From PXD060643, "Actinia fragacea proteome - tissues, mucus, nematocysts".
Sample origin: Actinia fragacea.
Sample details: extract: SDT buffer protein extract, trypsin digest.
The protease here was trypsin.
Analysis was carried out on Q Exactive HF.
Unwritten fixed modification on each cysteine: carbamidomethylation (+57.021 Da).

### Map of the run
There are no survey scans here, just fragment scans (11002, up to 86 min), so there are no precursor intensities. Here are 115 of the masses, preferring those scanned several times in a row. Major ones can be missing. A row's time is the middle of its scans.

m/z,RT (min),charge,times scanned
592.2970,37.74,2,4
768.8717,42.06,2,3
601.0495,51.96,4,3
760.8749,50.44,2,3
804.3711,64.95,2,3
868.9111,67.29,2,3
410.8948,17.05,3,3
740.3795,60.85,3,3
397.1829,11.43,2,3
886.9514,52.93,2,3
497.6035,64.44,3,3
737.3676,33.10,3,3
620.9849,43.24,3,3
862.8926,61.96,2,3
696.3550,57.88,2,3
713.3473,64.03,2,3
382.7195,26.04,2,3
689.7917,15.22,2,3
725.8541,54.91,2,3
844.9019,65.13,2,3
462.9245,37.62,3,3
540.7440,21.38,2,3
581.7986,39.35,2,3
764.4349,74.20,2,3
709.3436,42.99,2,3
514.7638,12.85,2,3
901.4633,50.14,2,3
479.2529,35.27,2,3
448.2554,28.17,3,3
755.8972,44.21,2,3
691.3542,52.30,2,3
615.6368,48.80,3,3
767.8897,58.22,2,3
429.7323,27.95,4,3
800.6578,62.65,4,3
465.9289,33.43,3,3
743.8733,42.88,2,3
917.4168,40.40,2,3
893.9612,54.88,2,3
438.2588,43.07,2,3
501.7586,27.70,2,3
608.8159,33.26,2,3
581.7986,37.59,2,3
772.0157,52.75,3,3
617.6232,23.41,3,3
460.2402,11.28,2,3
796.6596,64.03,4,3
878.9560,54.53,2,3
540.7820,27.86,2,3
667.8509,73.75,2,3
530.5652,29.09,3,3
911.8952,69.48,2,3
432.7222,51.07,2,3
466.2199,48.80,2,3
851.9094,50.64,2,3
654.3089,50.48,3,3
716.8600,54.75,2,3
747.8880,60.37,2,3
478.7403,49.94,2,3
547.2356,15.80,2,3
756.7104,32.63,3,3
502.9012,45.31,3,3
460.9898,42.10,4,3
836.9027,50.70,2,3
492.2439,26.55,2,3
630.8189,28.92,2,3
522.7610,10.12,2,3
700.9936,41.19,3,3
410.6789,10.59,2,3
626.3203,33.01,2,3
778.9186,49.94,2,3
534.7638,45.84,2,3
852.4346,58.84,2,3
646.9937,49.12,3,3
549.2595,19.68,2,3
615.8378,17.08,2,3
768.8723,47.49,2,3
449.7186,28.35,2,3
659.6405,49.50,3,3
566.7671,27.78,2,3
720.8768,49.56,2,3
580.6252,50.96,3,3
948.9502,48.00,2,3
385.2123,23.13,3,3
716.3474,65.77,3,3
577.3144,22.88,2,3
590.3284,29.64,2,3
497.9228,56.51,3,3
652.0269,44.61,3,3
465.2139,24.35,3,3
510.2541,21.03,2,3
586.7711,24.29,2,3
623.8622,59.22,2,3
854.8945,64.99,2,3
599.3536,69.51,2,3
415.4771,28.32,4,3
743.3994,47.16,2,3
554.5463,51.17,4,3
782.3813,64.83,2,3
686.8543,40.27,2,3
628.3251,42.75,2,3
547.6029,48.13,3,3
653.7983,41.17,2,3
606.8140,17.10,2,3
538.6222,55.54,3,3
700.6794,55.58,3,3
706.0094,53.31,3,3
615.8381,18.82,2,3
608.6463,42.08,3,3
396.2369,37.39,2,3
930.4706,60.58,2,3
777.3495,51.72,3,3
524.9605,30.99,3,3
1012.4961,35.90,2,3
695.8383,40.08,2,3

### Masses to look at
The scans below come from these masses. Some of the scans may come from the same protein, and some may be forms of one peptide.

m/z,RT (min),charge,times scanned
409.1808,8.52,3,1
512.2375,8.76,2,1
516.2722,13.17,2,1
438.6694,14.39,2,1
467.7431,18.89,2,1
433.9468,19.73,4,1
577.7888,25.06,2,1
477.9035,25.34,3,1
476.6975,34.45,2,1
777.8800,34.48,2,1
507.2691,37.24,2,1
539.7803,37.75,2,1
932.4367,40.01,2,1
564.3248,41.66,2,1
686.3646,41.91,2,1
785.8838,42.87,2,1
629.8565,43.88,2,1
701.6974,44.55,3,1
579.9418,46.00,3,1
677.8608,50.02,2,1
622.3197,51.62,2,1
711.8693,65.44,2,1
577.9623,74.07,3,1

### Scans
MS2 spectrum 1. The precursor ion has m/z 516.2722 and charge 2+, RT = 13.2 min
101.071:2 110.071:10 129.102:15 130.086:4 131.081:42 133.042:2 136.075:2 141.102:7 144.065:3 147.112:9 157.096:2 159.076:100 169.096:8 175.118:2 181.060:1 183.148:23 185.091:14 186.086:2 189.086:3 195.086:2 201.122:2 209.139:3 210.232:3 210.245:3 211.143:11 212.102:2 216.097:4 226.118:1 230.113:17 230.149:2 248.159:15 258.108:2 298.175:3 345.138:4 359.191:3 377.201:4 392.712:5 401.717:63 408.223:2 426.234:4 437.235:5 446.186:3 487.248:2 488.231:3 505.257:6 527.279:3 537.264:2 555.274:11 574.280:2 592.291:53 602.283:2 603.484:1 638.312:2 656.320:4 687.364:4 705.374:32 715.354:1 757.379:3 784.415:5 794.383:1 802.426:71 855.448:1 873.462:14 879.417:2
Ions assigned: 147.11 (y1), 248.16 (y2), 377.20 (y3), 505.26 (y4), 592.29 (y5), 705.37 (y6), 802.43 (y7), 401.72 (y7^2), 873.46 (y8), 437.24 (y8^2), 159.08 (b2), 230.11 (b3), 527.28 (b6), 129.10 (y1-H2O), 130.09 (y1-NH3), 230.15 (y2-H2O), 359.19 (y3-H2O), 487.25 (y4-H2O), 488.23 (y4-NH3), 574.28 (y5-H2O), 687.36 (y6-H2O), 784.42 (y7-H2O), 392.71 (y7-H2O^2), 855.45 (y8-H2O), 212.10 (b3-H2O), 638.31 (b7-NH3), 131.08 (a2), 141.10 (int(AP-CO)), 169.10 (int(AP)), 183.15 (int(PL-CO)), 201.12 (int(LS)), 211.14 (int(PL)), 216.10 (int(SQ)), 258.11 (int(QE)), 298.18 (int(PLS)), 345.14 (int(SQE)), 426.23 (int(PLSQ)), 446.19 (int(SQET)), 555.27 (int(PLSQE)), 656.32 (int(PLSQET)), 101.07 (Imm-Q)
Proposed peptides:
* SAAPLSQETK (very strong)
From: Nascent polypeptide-associated complex subunit alpha, muscle-specific form-like isoform X1 (LOC116289450, A0A6P8H9N4, Actinia tenebrosa)

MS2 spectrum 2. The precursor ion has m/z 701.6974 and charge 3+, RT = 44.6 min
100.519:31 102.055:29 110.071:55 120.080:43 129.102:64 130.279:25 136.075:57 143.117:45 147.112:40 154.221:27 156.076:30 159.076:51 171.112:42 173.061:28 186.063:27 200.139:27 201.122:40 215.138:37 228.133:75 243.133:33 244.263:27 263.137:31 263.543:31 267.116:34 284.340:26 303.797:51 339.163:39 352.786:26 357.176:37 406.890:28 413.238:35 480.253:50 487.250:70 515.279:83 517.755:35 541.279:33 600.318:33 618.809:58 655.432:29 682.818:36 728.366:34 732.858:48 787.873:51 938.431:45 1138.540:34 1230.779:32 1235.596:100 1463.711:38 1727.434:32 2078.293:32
Ions assigned: 147.11 (y1), 487.25 (y4), 938.43 (y7), 1138.54 (y9), 1235.60 (y10), 682.82 (y11^2), 1463.71 (y12), 171.11 (b2), 413.24 (b4), 129.10 (y1-H2O), 517.76 (y8-NH3^2), 787.87 (y13-NH3^2), 143.12 (a2), 339.16 (int(EVQ-H2O)), 357.18 (int(EVQ)), 102.06 (Imm-E), 136.08 (Imm-Y)
Proposed peptides:
* VAIEVQVEPSLYCKPNEK (very strong)
From: Glutamic acid-rich protein-like (LOC116297651, A0A6P8HZH1, Actinia tenebrosa)

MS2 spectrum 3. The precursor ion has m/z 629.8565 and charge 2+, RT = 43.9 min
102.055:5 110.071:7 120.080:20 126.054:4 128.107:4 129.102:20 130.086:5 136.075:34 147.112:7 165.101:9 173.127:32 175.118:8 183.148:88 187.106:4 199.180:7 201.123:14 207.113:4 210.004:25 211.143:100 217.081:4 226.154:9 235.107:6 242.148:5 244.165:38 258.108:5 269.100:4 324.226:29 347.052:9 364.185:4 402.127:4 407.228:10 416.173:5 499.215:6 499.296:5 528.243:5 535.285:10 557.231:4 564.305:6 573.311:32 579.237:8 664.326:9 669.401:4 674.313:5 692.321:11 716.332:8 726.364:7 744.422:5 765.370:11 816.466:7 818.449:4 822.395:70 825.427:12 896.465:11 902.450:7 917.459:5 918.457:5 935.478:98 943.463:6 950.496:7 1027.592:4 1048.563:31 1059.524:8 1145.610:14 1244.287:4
Ions assigned: 147.11 (y1), 244.17 (y2), 407.23 (y3), 535.29 (y4), 664.33 (y5), 765.37 (y6), 822.40 (y7), 935.48 (y8), 1048.56 (y9), 1145.61 (y10), 573.31 (y10^2), 211.14 (b2), 324.23 (b3), 129.10 (y1-H2O), 130.09 (y1-NH3), 226.15 (y2-H2O), 917.46 (y8-H2O), 918.46 (y8-NH3), 564.31 (y10-H2O^2), 183.15 (a2), 258.11 (int(EQ)), 416.17 (int(GTEQ)), 102.06 (Imm-E), 136.08 (Imm-Y)
Proposed peptides:
* IPIIGTEQYPK (very strong)
From: Isochorismatase domain-containing protein 1-like (LOC116298467, A0A6P8I4K3, Actinia tenebrosa)

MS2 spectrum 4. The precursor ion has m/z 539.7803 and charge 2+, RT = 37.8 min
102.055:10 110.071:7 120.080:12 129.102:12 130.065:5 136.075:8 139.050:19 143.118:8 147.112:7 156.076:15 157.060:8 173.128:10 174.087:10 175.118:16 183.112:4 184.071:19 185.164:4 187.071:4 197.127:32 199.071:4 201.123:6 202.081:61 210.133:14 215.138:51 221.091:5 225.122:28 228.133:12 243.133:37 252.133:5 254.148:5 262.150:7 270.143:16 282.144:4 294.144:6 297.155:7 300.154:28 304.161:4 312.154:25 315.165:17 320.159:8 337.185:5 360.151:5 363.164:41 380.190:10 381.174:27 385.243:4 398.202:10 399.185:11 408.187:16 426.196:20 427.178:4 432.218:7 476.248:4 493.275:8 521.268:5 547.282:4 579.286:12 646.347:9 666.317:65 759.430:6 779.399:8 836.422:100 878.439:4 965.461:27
Ions assigned: no ion series assigned
Proposed peptides: unknown

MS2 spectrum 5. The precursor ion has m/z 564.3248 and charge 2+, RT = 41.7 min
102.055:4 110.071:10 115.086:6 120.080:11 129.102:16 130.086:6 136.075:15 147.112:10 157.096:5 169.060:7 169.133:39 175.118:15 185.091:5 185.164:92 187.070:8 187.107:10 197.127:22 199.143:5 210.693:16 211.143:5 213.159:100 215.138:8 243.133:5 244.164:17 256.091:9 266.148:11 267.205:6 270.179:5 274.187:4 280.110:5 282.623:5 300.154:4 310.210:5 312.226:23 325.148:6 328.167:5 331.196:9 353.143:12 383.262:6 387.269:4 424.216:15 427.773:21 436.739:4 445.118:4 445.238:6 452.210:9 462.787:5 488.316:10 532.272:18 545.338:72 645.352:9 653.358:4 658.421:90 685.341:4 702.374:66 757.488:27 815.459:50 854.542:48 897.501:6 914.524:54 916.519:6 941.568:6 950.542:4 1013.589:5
Ions assigned: 175.12 (y1), 274.19 (y2), 387.27 (y3), 488.32 (y4), 545.34 (y5), 658.42 (y6), 757.49 (y7), 854.54 (y8), 427.77 (y8^2), 941.57 (y9), 187.07 (b2), 169.06 (b2-H2O), 256.09 (b3-H2O), 353.14 (b4-H2O), 452.21 (b5-H2O), 102.06 (a1), 270.18 (int(VLG)), 310.21 (int(PVL))
Proposed peptides:
* EGSPVLGTIVR (very strong)
From: Uncharacterized protein LOC116299336 (LOC116299336, A0A6P8I9C2, Actinia tenebrosa)

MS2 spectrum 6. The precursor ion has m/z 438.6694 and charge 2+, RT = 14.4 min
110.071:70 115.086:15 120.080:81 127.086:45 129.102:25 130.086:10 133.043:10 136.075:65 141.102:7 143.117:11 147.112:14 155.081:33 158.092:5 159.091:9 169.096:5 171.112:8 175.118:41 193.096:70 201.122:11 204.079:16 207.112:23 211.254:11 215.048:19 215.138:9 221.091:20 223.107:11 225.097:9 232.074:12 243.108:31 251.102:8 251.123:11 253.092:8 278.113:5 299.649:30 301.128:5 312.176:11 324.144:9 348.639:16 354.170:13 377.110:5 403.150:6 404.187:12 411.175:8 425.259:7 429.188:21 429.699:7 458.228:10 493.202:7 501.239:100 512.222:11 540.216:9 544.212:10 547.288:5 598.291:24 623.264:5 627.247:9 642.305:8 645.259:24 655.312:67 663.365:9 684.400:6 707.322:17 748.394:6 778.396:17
Ions assigned: 243.11 (y2), 429.19 (y3), 544.21 (y4), 645.26 (y5), 403.15 (y6^2), 232.07 (b2), 225.10 (y2-H2O), 411.18 (y3-H2O), 627.25 (y5-H2O), 204.08 (a2), 110.07 (Imm-H), 133.04 (Imm-C(cam)), 159.09 (Imm-W)
Proposed peptides:
* ACTDWHS (strong)
From: Uncharacterized protein LOC116306328 (LOC116306328, A0A6P8IYH9, Actinia tenebrosa)

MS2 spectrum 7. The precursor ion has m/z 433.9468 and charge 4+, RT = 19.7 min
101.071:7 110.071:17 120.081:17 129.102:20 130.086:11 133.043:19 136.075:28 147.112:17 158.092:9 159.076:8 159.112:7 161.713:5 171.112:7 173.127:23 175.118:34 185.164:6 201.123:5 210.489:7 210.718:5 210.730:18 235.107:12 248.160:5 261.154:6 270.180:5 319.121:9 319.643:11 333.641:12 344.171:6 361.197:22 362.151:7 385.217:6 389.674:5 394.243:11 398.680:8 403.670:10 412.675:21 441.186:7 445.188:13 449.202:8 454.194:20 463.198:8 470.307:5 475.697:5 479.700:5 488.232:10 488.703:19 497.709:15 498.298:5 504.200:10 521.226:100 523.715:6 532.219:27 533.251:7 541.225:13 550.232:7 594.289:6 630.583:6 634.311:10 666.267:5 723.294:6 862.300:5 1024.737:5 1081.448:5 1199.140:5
Ions assigned: 175.12 (y1), 361.20 (y2), 521.23 (y3), 634.31 (y4), 333.64 (b5^2), 723.29 (b6), 362.15 (b6^2), 412.68 (b7^2), 463.20 (b8^2), 550.23 (b10^2), 158.09 (y1-NH3), 344.17 (y2-NH3), 504.20 (y3-NH3), 403.67 (b7-H2O^2), 454.19 (b8-H2O^2), 497.71 (b9-H2O^2), 1081.45 (b10-H2O), 541.23 (b10-H2O^2), 133.04 (a1), 159.08 (int(GT)), 173.13 (int(SI-CO)), 201.12 (int(SI)), 110.07 (Imm-H)
Proposed peptides:
* CDRPHGTTSSICWR (very strong)
From: lysozyme (LOC116290951, A0A6P8HMR8, Actinia tenebrosa)

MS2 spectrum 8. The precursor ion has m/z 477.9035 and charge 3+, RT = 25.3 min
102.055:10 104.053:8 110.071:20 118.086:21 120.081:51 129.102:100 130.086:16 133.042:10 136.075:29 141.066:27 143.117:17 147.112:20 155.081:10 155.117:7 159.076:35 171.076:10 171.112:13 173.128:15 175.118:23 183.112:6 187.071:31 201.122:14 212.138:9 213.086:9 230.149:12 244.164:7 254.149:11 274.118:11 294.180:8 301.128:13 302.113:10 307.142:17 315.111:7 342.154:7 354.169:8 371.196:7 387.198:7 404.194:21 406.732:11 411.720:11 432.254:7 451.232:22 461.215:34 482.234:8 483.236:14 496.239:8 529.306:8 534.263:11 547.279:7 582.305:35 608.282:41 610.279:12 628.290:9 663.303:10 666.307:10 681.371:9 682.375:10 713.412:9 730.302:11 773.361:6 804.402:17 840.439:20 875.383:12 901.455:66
Ions assigned: 147.11 (y1), 307.14 (y2), 404.19 (y3), 461.22 (y4), 608.28 (y5), 804.40 (y7), 901.46 (y8), 451.23 (y8^2), 187.07 (b2), 628.29 (b6), 129.10 (y1-H2O), 130.09 (y1-NH3), 610.28 (b6-H2O), 354.17 (b7-H2O^2), 159.08 (a2), 294.18 (int(PPV)), 315.11 (int(GPC)), 120.08 (Imm-F), 133.04 (Imm-C(cam))
Proposed peptides:
* ADDTKPPVFGPCK (very strong)
From: Fumarylacetoacetase (LOC116295459, A0A6P8HUT2, Actinia tenebrosa)

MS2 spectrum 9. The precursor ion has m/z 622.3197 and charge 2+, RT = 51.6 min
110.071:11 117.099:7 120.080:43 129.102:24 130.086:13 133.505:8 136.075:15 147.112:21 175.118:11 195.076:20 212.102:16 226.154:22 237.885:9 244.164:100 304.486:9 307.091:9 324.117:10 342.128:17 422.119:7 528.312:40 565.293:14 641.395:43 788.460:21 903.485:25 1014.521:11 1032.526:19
Ions assigned: 147.11 (y1), 244.16 (y2), 528.31 (y6), 641.40 (y7), 788.46 (y8), 903.49 (y9), 1032.53 (y10), 565.29 (y11^2), 212.10 (b2), 129.10 (y1-H2O), 130.09 (y1-NH3), 226.15 (y2-H2O), 1014.52 (y10-H2O), 195.08 (b2-NH3), 324.12 (b3-NH3), 342.13 (int(PED)), 120.08 (Imm-F)
Proposed peptides:
* NPEDFLGGGLPK (very strong)
From: Epsin-2-like (LOC116299297, A0A6P8ICZ3, Actinia tenebrosa)

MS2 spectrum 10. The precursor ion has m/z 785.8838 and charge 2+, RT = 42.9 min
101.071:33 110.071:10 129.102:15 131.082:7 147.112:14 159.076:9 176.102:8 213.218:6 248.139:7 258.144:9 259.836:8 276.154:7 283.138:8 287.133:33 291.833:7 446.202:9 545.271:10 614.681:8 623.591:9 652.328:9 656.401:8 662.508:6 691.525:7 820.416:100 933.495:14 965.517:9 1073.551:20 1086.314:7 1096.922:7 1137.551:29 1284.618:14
Ions assigned: 147.11 (y1), 276.15 (y2), 652.33 (y5), 820.42 (y7), 933.50 (y8), 1137.55 (y10), 1284.62 (y11), 159.08 (b2), 287.13 (b3), 129.10 (y1-H2O), 258.14 (y2-H2O), 1073.55 (y10-CH4SO), 131.08 (a2), 283.14 (int(PAN)), 446.20 (int(PANY)), 545.27 (int(PANYV)), 101.07 (Imm-Q)
Proposed peptides:
* TGQFGM[Oxidation]IPANYVEK (very strong)
From: LIM and SH3 domain protein Lasp-like (LOC116300074, A0A6P8IDY0, Actinia tenebrosa)

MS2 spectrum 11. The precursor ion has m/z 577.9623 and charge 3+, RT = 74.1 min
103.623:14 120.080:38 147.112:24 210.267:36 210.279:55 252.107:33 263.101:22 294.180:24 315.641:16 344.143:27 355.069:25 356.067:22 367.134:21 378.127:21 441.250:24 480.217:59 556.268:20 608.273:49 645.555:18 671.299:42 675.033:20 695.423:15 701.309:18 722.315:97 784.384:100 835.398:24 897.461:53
Ions assigned: 147.11 (y1), 294.18 (y2), 441.25 (y3), 556.27 (y4), 671.30 (y5), 784.38 (y6), 897.46 (y7), 252.11 (b2), 367.13 (b3), 480.22 (b4), 608.27 (b5), 722.32 (b6), 835.40 (b7), 263.10 (int(DF)), 344.14 (int(LDD)), 378.13 (int(DDF)), 120.08 (Imm-F)
Proposed peptides:
* NHDLQNLLLDDFFK (very strong)
From: 6-phosphogluconate dehydrogenase, decarboxylating (LOC116298045, A0A6P8IBN0, Actinia tenebrosa)

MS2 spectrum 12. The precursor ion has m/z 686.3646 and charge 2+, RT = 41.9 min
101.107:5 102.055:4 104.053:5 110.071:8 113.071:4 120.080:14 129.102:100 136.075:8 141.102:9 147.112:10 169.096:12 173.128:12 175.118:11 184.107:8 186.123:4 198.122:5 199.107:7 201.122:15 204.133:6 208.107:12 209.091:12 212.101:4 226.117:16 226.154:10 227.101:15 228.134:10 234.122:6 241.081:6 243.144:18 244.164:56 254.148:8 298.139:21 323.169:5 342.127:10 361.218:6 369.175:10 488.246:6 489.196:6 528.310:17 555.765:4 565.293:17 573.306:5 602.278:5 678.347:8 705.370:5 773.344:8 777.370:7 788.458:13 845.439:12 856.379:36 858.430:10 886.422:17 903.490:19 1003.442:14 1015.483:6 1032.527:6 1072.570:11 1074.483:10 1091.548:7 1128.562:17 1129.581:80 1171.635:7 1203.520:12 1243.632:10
Relative to scan 9, this peptide measures about 128.09 Da heavier. The peaks in common include scan 9's y1, y2, y6, y8, y9, y10 and y11^2.
Ions assigned: 147.11 (y1), 244.16 (y2), 528.31 (y6), 788.46 (y8), 903.49 (y9), 1032.53 (y10), 1129.58 (y11), 565.29 (y11^2), 1243.63 (y12), 243.14 (b2), 1015.48 (b10), 1128.56 (b11), 129.10 (y1-H2O), 226.15 (y2-H2O), 226.12 (b2-NH3), 323.17 (b3-NH3), 101.11 (a1), 228.13 (int(LGG)), 342.13 (int(PED)), 489.20 (int(PEDF)), 602.28 (int(PEDFL)), 102.06 (Imm-E), 120.08 (Imm-F)
Proposed peptides:
* KNPEDFLGGGLPK (very strong)
From: Epsin-2-like (LOC116299297, A0A6P8ICZ3, Actinia tenebrosa)

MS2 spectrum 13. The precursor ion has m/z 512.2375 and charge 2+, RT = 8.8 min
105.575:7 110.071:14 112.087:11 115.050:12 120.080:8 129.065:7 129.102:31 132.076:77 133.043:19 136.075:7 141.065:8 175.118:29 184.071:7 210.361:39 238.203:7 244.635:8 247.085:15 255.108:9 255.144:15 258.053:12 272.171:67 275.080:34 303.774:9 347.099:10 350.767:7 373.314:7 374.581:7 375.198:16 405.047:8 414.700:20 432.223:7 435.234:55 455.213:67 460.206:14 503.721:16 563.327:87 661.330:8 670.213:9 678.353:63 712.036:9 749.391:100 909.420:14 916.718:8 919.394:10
Ions assigned: 175.12 (y1), 272.17 (y2), 435.23 (y3), 563.33 (y4), 678.35 (y5), 749.39 (y6), 375.20 (y6^2), 909.42 (y7), 455.21 (y7^2), 275.08 (b2), 255.14 (y2-NH3), 661.33 (y5-NH3), 258.05 (b2-NH3), 247.09 (a2), 503.72 (parent-NH3^2), 347.10 (int(CAD)), 112.09 (Imm-R-NH3), 133.04 (Imm-C(cam)), 136.08 (Imm-Y)
Proposed peptides:
* NCADKYPR (very strong)
From: Uncharacterized protein LOC116306328 (LOC116306328, A0A6P8IYH9, Actinia tenebrosa)

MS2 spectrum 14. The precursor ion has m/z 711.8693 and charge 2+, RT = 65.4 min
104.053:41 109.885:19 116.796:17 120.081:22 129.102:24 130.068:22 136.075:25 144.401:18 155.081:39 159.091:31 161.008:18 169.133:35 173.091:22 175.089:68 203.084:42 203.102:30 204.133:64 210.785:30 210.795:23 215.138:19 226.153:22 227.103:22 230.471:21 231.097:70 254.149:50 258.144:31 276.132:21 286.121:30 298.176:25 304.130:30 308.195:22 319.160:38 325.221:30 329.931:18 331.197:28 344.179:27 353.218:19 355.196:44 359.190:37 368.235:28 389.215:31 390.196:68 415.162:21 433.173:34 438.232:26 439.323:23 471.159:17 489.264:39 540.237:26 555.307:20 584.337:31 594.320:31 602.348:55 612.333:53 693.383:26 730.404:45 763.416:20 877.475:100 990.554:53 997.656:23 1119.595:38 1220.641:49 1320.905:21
Ions assigned: no ion series assigned
Proposed peptides: not identified

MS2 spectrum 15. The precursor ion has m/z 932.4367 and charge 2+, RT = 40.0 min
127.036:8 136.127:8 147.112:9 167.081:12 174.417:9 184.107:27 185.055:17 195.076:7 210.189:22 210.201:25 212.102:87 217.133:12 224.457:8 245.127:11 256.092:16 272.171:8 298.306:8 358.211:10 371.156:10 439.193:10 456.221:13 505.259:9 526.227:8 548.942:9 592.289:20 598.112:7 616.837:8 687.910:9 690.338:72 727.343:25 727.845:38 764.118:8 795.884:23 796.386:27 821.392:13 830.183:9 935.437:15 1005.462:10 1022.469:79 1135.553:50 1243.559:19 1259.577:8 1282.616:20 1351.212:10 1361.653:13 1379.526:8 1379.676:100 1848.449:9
Ions assigned: 147.11 (y1), 505.26 (y4), 592.29 (y5), 821.39 (y7), 935.44 (y8), 1022.47 (y9), 1135.55 (y10), 1282.62 (y11), 1379.68 (y12), 690.34 (y12^2), 795.88 (y14^2), 371.16 (b4), 1361.65 (y12-H2O), 185.06 (b2-H2O), 256.09 (b3-H2O), 184.11 (int(PN-CO)), 212.10 (int(PN)), 217.13 (int(PF-CO)), 245.13 (int(PF)), 358.21 (int(PFL)), 456.22 (int(PNPF)), 796.39 (y14^2 isotope)
Proposed peptides:
* DSAPNPFLSNTQSEQTK (very strong)
From: Epsin-2-like (LOC116299297, A0A6P8ICZ3, Actinia tenebrosa)

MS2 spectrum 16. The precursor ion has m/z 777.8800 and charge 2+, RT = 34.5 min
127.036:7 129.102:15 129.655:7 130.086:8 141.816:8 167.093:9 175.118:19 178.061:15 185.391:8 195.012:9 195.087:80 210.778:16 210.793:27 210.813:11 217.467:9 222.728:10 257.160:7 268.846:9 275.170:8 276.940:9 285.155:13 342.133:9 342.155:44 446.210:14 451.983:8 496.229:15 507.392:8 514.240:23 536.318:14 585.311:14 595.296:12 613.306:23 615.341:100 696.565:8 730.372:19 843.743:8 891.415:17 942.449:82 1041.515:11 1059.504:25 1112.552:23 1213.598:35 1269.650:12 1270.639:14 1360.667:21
Ions assigned: 175.12 (y1), 615.34 (y5), 730.37 (y6), 942.45 (y8), 1041.52 (y9), 1112.55 (y10), 1213.60 (y11), 1360.67 (y12), 195.09 (b2), 342.16 (b3), 514.24 (b5), 613.31 (b6), 496.23 (b5-H2O), 595.30 (b6-H2O), 167.09 (a2), 585.31 (a6)
Proposed peptides:
* GHFTAVPDDPETLR (very strong)
From: LIM and SH3 domain protein Lasp-like (LOC116300074, A0A6P8IDY0, Actinia tenebrosa)

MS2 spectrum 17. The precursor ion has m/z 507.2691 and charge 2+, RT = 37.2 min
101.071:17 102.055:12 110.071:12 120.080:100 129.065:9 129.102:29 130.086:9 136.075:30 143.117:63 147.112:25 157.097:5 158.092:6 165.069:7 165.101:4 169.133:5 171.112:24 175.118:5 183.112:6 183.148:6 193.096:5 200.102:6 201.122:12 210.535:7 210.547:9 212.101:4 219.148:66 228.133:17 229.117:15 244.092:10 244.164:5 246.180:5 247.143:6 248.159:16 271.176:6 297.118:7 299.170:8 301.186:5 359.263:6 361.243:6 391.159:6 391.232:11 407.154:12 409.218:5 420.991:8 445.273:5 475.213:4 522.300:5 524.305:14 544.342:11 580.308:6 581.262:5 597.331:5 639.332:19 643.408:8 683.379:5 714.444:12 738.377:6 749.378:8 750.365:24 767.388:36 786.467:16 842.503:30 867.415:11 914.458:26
Ions assigned: 147.11 (y1), 248.16 (y2), 361.24 (y3), 524.31 (y4), 639.33 (y5), 767.39 (y6), 914.46 (y7), 247.14 (b2), 867.42 (b7), 129.10 (y1-H2O), 130.09 (y1-NH3), 749.38 (y6-H2O), 750.37 (y6-NH3), 219.15 (a2), 244.09 (int(QD)), 391.16 (int(FQD)), 407.15 (int(QDY)), 101.07 (Imm-Q), 120.08 (Imm-F), 136.08 (Imm-Y)
Proposed peptides:
* VFQDYLTK (very strong)
From: Nascent polypeptide-associated complex subunit alpha, muscle-specific form-like isoform X1 (LOC116289450, A0A6P8H9N4, Actinia tenebrosa)
Looks chimeric with: AVGAAVANLVK, 2+, precursor 506.81. Ions: 171.11 (b2), 228.13 (b3), 246.18 (y2), 299.17 (b4), 359.26 (y3), 544.34 (y5), 643.41 (y6), 714.44 (y7), 842.50 (y9)

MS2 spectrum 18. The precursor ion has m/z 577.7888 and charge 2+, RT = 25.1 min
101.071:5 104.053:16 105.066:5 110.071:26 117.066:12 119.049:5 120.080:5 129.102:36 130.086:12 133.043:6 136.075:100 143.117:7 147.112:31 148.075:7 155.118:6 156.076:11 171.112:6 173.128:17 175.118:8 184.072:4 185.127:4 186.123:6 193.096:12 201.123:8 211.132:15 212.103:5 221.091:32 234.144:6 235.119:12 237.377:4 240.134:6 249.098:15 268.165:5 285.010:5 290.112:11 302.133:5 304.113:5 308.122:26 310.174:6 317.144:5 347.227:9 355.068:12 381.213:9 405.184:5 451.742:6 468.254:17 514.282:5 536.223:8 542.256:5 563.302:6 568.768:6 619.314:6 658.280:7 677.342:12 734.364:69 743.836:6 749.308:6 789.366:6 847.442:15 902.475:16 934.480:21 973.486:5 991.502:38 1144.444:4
Ions assigned: 147.11 (y1), 347.23 (y3), 563.30 (y5), 677.34 (y6), 734.36 (y7), 847.44 (y8), 934.48 (y9), 991.50 (y10), 221.09 (b2), 308.12 (b3), 129.10 (y1-H2O), 130.09 (y1-NH3), 973.49 (y10-H2O), 290.11 (b3-H2O), 193.10 (a2), 143.12 (int(LG-CO)), 171.11 (int(LG)), 173.13 (int(SL-CO)), 201.12 (int(SL)), 304.11 (int(TDS)), 136.08 (Imm-Y)
Proposed peptides:
* YGSLGNTDSIK (very strong)
From: Lipoxygenase homology domain-containing protein 1-like (LOC116288379, A0A6P8HEM2, Actinia tenebrosa)

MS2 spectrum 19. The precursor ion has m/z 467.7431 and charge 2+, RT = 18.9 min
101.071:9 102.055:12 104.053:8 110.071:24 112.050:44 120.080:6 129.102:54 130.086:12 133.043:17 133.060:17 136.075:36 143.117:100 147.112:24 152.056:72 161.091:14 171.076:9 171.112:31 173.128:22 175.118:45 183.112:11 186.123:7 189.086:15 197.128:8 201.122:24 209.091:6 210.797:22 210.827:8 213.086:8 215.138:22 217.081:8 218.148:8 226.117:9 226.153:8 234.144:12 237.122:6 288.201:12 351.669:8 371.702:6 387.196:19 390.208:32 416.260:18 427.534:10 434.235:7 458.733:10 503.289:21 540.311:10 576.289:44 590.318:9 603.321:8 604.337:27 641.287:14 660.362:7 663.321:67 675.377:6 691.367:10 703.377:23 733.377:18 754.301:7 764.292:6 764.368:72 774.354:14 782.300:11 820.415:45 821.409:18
Ions assigned: 175.12 (y1), 288.20 (y2), 416.26 (y3), 576.29 (y4), 663.32 (y5), 764.37 (y6), 171.11 (b2), 143.12 (a2), 458.73 (parent-H2O^2), 101.07 (Imm-Q), 133.04 (Imm-C(cam))
Proposed peptides:
* GLTSCQLR (very strong)
From: Uncharacterized protein LOC116299336 (LOC116299336, A0A6P8I9C2, Actinia tenebrosa)

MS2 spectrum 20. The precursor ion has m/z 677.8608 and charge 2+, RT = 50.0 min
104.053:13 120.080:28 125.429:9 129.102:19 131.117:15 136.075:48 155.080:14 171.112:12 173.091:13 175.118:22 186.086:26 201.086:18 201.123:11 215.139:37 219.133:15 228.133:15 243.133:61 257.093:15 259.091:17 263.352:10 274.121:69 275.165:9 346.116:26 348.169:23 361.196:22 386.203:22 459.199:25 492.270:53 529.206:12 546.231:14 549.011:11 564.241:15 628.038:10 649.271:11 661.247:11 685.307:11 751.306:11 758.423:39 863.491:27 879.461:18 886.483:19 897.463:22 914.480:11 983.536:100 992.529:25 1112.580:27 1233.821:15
Ions assigned: 175.12 (y1), 361.20 (y2), 758.42 (y6), 886.48 (y7), 983.54 (y8), 492.27 (y8^2), 1112.58 (y9), 243.13 (b2), 215.14 (a2)
Proposed peptides:
* IEEPQGNLLWR (strong)
From: Uncharacterized protein LOC116306923 (LOC116306923, A0A6P8J6J1, Actinia tenebrosa)

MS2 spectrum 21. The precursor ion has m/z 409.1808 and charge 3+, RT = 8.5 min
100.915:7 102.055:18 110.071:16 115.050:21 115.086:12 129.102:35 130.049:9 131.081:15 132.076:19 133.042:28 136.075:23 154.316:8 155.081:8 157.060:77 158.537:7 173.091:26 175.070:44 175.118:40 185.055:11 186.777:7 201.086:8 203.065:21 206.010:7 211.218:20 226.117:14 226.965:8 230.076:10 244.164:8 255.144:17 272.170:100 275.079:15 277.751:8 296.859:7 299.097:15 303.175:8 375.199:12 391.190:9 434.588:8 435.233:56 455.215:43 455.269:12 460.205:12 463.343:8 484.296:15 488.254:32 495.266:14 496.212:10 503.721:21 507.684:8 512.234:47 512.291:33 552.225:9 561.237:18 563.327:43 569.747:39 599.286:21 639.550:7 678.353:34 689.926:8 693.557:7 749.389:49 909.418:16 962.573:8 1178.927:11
Relative to scan 13, the neutral mass is about 202.06 Da heavier. Shared peaks include that scan's y2, y3, y4, y5, y6, y6^2, y7 and y7^2.
Ions assigned: 175.12 (y1), 272.17 (y2), 435.23 (y3), 563.33 (y4), 678.35 (y5), 749.39 (y6), 375.20 (y6^2), 909.42 (y7), 455.22 (y7^2), 512.23 (y8^2), 569.75 (y9^2), 203.07 (b2), 255.14 (y2-NH3), 503.72 (y8-NH3^2), 561.24 (y9-NH3^2), 185.06 (b2-H2O), 299.10 (b3-H2O), 175.07 (a2), 230.08 (int(DN)), 275.08 (int(NC)), 133.04 (Imm-C(cam)), 136.08 (Imm-Y)
Proposed peptides:
* SDNCADKYPR (very strong)
From: Uncharacterized protein LOC116306328 (LOC116306328, A0A6P8IYH9, Actinia tenebrosa)

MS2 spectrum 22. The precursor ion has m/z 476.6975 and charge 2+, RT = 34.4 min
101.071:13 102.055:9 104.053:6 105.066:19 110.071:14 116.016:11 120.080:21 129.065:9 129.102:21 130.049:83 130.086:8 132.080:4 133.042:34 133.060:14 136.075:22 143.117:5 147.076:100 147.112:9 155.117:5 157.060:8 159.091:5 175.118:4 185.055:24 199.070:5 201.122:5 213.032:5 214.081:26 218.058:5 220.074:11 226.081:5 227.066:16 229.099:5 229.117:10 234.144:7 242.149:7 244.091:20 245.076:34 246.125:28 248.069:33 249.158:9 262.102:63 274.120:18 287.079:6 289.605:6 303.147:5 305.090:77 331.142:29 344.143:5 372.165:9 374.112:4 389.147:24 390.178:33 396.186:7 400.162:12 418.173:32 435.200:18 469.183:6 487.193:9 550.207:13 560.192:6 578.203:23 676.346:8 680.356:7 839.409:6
Ions assigned: 147.08 (y1), 262.10 (y2), 248.07 (b2), 305.09 (b3), 418.17 (b4), 578.20 (b5), 129.07 (y1-H2O), 130.05 (y1-NH3), 244.09 (y2-H2O), 245.08 (y2-NH3), 287.08 (b3-H2O), 400.16 (b4-H2O), 560.19 (b5-H2O), 220.07 (a2), 390.18 (a4), 550.21 (a5), 201.12 (int(ID-CO)), 218.06 (int(CG)), 229.12 (int(ID)), 246.13 (int(LC-CO)), 274.12 (int(LC)), 331.14 (int(CGL)), 389.15 (int(CID)), 101.07 (Imm-Q), 133.04 (Imm-C(cam))
Proposed peptides:
* SCGLCIDQ (very strong)
From: Uncharacterized protein LOC116306328 (LOC116306328, A0A6P8IYH9, Actinia tenebrosa)

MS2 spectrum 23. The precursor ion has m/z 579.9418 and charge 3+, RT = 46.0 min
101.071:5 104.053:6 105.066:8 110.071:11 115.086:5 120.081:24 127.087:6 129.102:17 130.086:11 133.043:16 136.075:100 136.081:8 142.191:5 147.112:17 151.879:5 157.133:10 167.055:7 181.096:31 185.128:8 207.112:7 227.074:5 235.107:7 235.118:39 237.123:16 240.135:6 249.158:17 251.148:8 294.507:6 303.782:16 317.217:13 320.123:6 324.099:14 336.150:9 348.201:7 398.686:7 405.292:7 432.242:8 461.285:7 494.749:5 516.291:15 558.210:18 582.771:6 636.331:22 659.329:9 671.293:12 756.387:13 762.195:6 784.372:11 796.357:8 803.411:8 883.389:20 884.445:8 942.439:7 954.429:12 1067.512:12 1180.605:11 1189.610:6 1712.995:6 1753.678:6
Ions assigned: 147.11 (y1), 317.22 (y3), 432.24 (y4), 636.33 (y6), 796.36 (y7), 398.69 (y7^2), 883.39 (y8), 954.43 (y9), 1067.51 (y10), 1180.61 (y11), 659.33 (y12^2), 324.10 (b2), 558.21 (b4), 671.29 (b5), 336.15 (b5^2), 784.37 (b6), 942.44 (b8), 129.10 (y1-H2O), 130.09 (y1-NH3), 157.13 (int(LA-CO)), 185.13 (int(LA)), 235.12 (int(PH)), 251.15 (int(HL)), 320.12 (int(GFD)), 348.20 (int(PHL)), 461.29 (int(PHLL)), 110.07 (Imm-H), 120.08 (Imm-F), 133.04 (Imm-C(cam)), 136.08 (Imm-Y)
Proposed peptides:
* YCPHLLASCGFDGIK (very strong)
From: Adenosine deaminase (LOC116293184, A0A6P8HN78, Actinia tenebrosa)

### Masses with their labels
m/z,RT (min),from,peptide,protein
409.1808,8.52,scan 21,SDNCADKYPR,Uncharacterized protein LOC116306328 (A0A6P8IYH9)
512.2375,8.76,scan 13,NCADKYPR,Uncharacterized protein LOC116306328 (A0A6P8IYH9)
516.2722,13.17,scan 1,SAAPLSQETK,"Nascent polypeptide-associated complex subunit alpha, muscle-specific form-like isoform X1 (A0A6P8H9N4)"
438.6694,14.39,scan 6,ACTDWHS,Uncharacterized protein LOC116306328 (A0A6P8IYH9)
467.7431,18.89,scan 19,GLTSCQLR,Uncharacterized protein LOC116299336 (A0A6P8I9C2)
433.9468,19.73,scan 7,CDRPHGTTSSICWR,lysozyme (A0A6P8HMR8)
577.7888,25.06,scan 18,YGSLGNTDSIK,Lipoxygenase homology domain-containing protein 1-like (A0A6P8HEM2)
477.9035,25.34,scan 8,ADDTKPPVFGPCK,Fumarylacetoacetase (A0A6P8HUT2)
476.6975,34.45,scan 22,SCGLCIDQ,Uncharacterized protein LOC116306328 (A0A6P8IYH9)
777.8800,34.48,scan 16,GHFTAVPDDPETLR,LIM and SH3 domain protein Lasp-like (A0A6P8IDY0)
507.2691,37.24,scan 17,VFQDYLTK,"Nascent polypeptide-associated complex subunit alpha, muscle-specific form-like isoform X1 (A0A6P8H9N4)"
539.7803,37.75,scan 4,unassigned,-
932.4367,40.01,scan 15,DSAPNPFLSNTQSEQTK,Epsin-2-like (A0A6P8ICZ3)
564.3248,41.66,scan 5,EGSPVLGTIVR,Uncharacterized protein LOC116299336 (A0A6P8I9C2)
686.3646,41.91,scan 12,KNPEDFLGGGLPK,Epsin-2-like (A0A6P8ICZ3)
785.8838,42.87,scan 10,TGQFGM[Oxidation]IPANYVEK,LIM and SH3 domain protein Lasp-like (A0A6P8IDY0)
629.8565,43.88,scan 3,IPIIGTEQYPK,Isochorismatase domain-containing protein 1-like (A0A6P8I4K3)
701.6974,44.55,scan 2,VAIEVQVEPSLYCKPNEK,Glutamic acid-rich protein-like (A0A6P8HZH1)
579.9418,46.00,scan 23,YCPHLLASCGFDGIK,Adenosine deaminase (A0A6P8HN78)
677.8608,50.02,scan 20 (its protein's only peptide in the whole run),IEEPQGNLLWR,Uncharacterized protein LOC116306923 (A0A6P8J6J1) (rests on one peptide)
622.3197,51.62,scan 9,NPEDFLGGGLPK,Epsin-2-like (A0A6P8ICZ3)
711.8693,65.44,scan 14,unassigned,-
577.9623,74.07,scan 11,NHDLQNLLLDDFFK,"6-phosphogluconate dehydrogenase, decarboxylating (A0A6P8IBN0)"

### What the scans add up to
- Scans 1 and 17: 2 peptides of Nascent polypeptide-associated complex subunit alpha, muscle-specific form-like isoform X1 (LOC116289450, A0A6P8H9N4, Actinia tenebrosa). These scans cover residues 571-578 and 583-592 of its 1243 residues.
- Scans 5 and 19: 2 peptides of Uncharacterized protein LOC116299336 (LOC116299336, A0A6P8I9C2, Actinia tenebrosa). These scans cover residues 367-377 and 622-629 of its 1321 residues.
- Scans 6, 13, 21 and 22: 4 peptides of Uncharacterized protein LOC116306328 (LOC116306328, A0A6P8IYH9, Actinia tenebrosa). These scans cover residues 25-34, 65-71 and 96-103 of its 103 residues.
- Scans 9, 12 and 15: 3 peptides of Epsin-2-like (LOC116299297, A0A6P8ICZ3, Actinia tenebrosa). These scans cover residues 430-442 and 455-471 of its 536 residues.
- Scans 10 and 16: 2 peptides of LIM and SH3 domain protein Lasp-like (LOC116300074, A0A6P8IDY0, Actinia tenebrosa). These scans cover residues 95-108 and 226-239 of its 240 residues.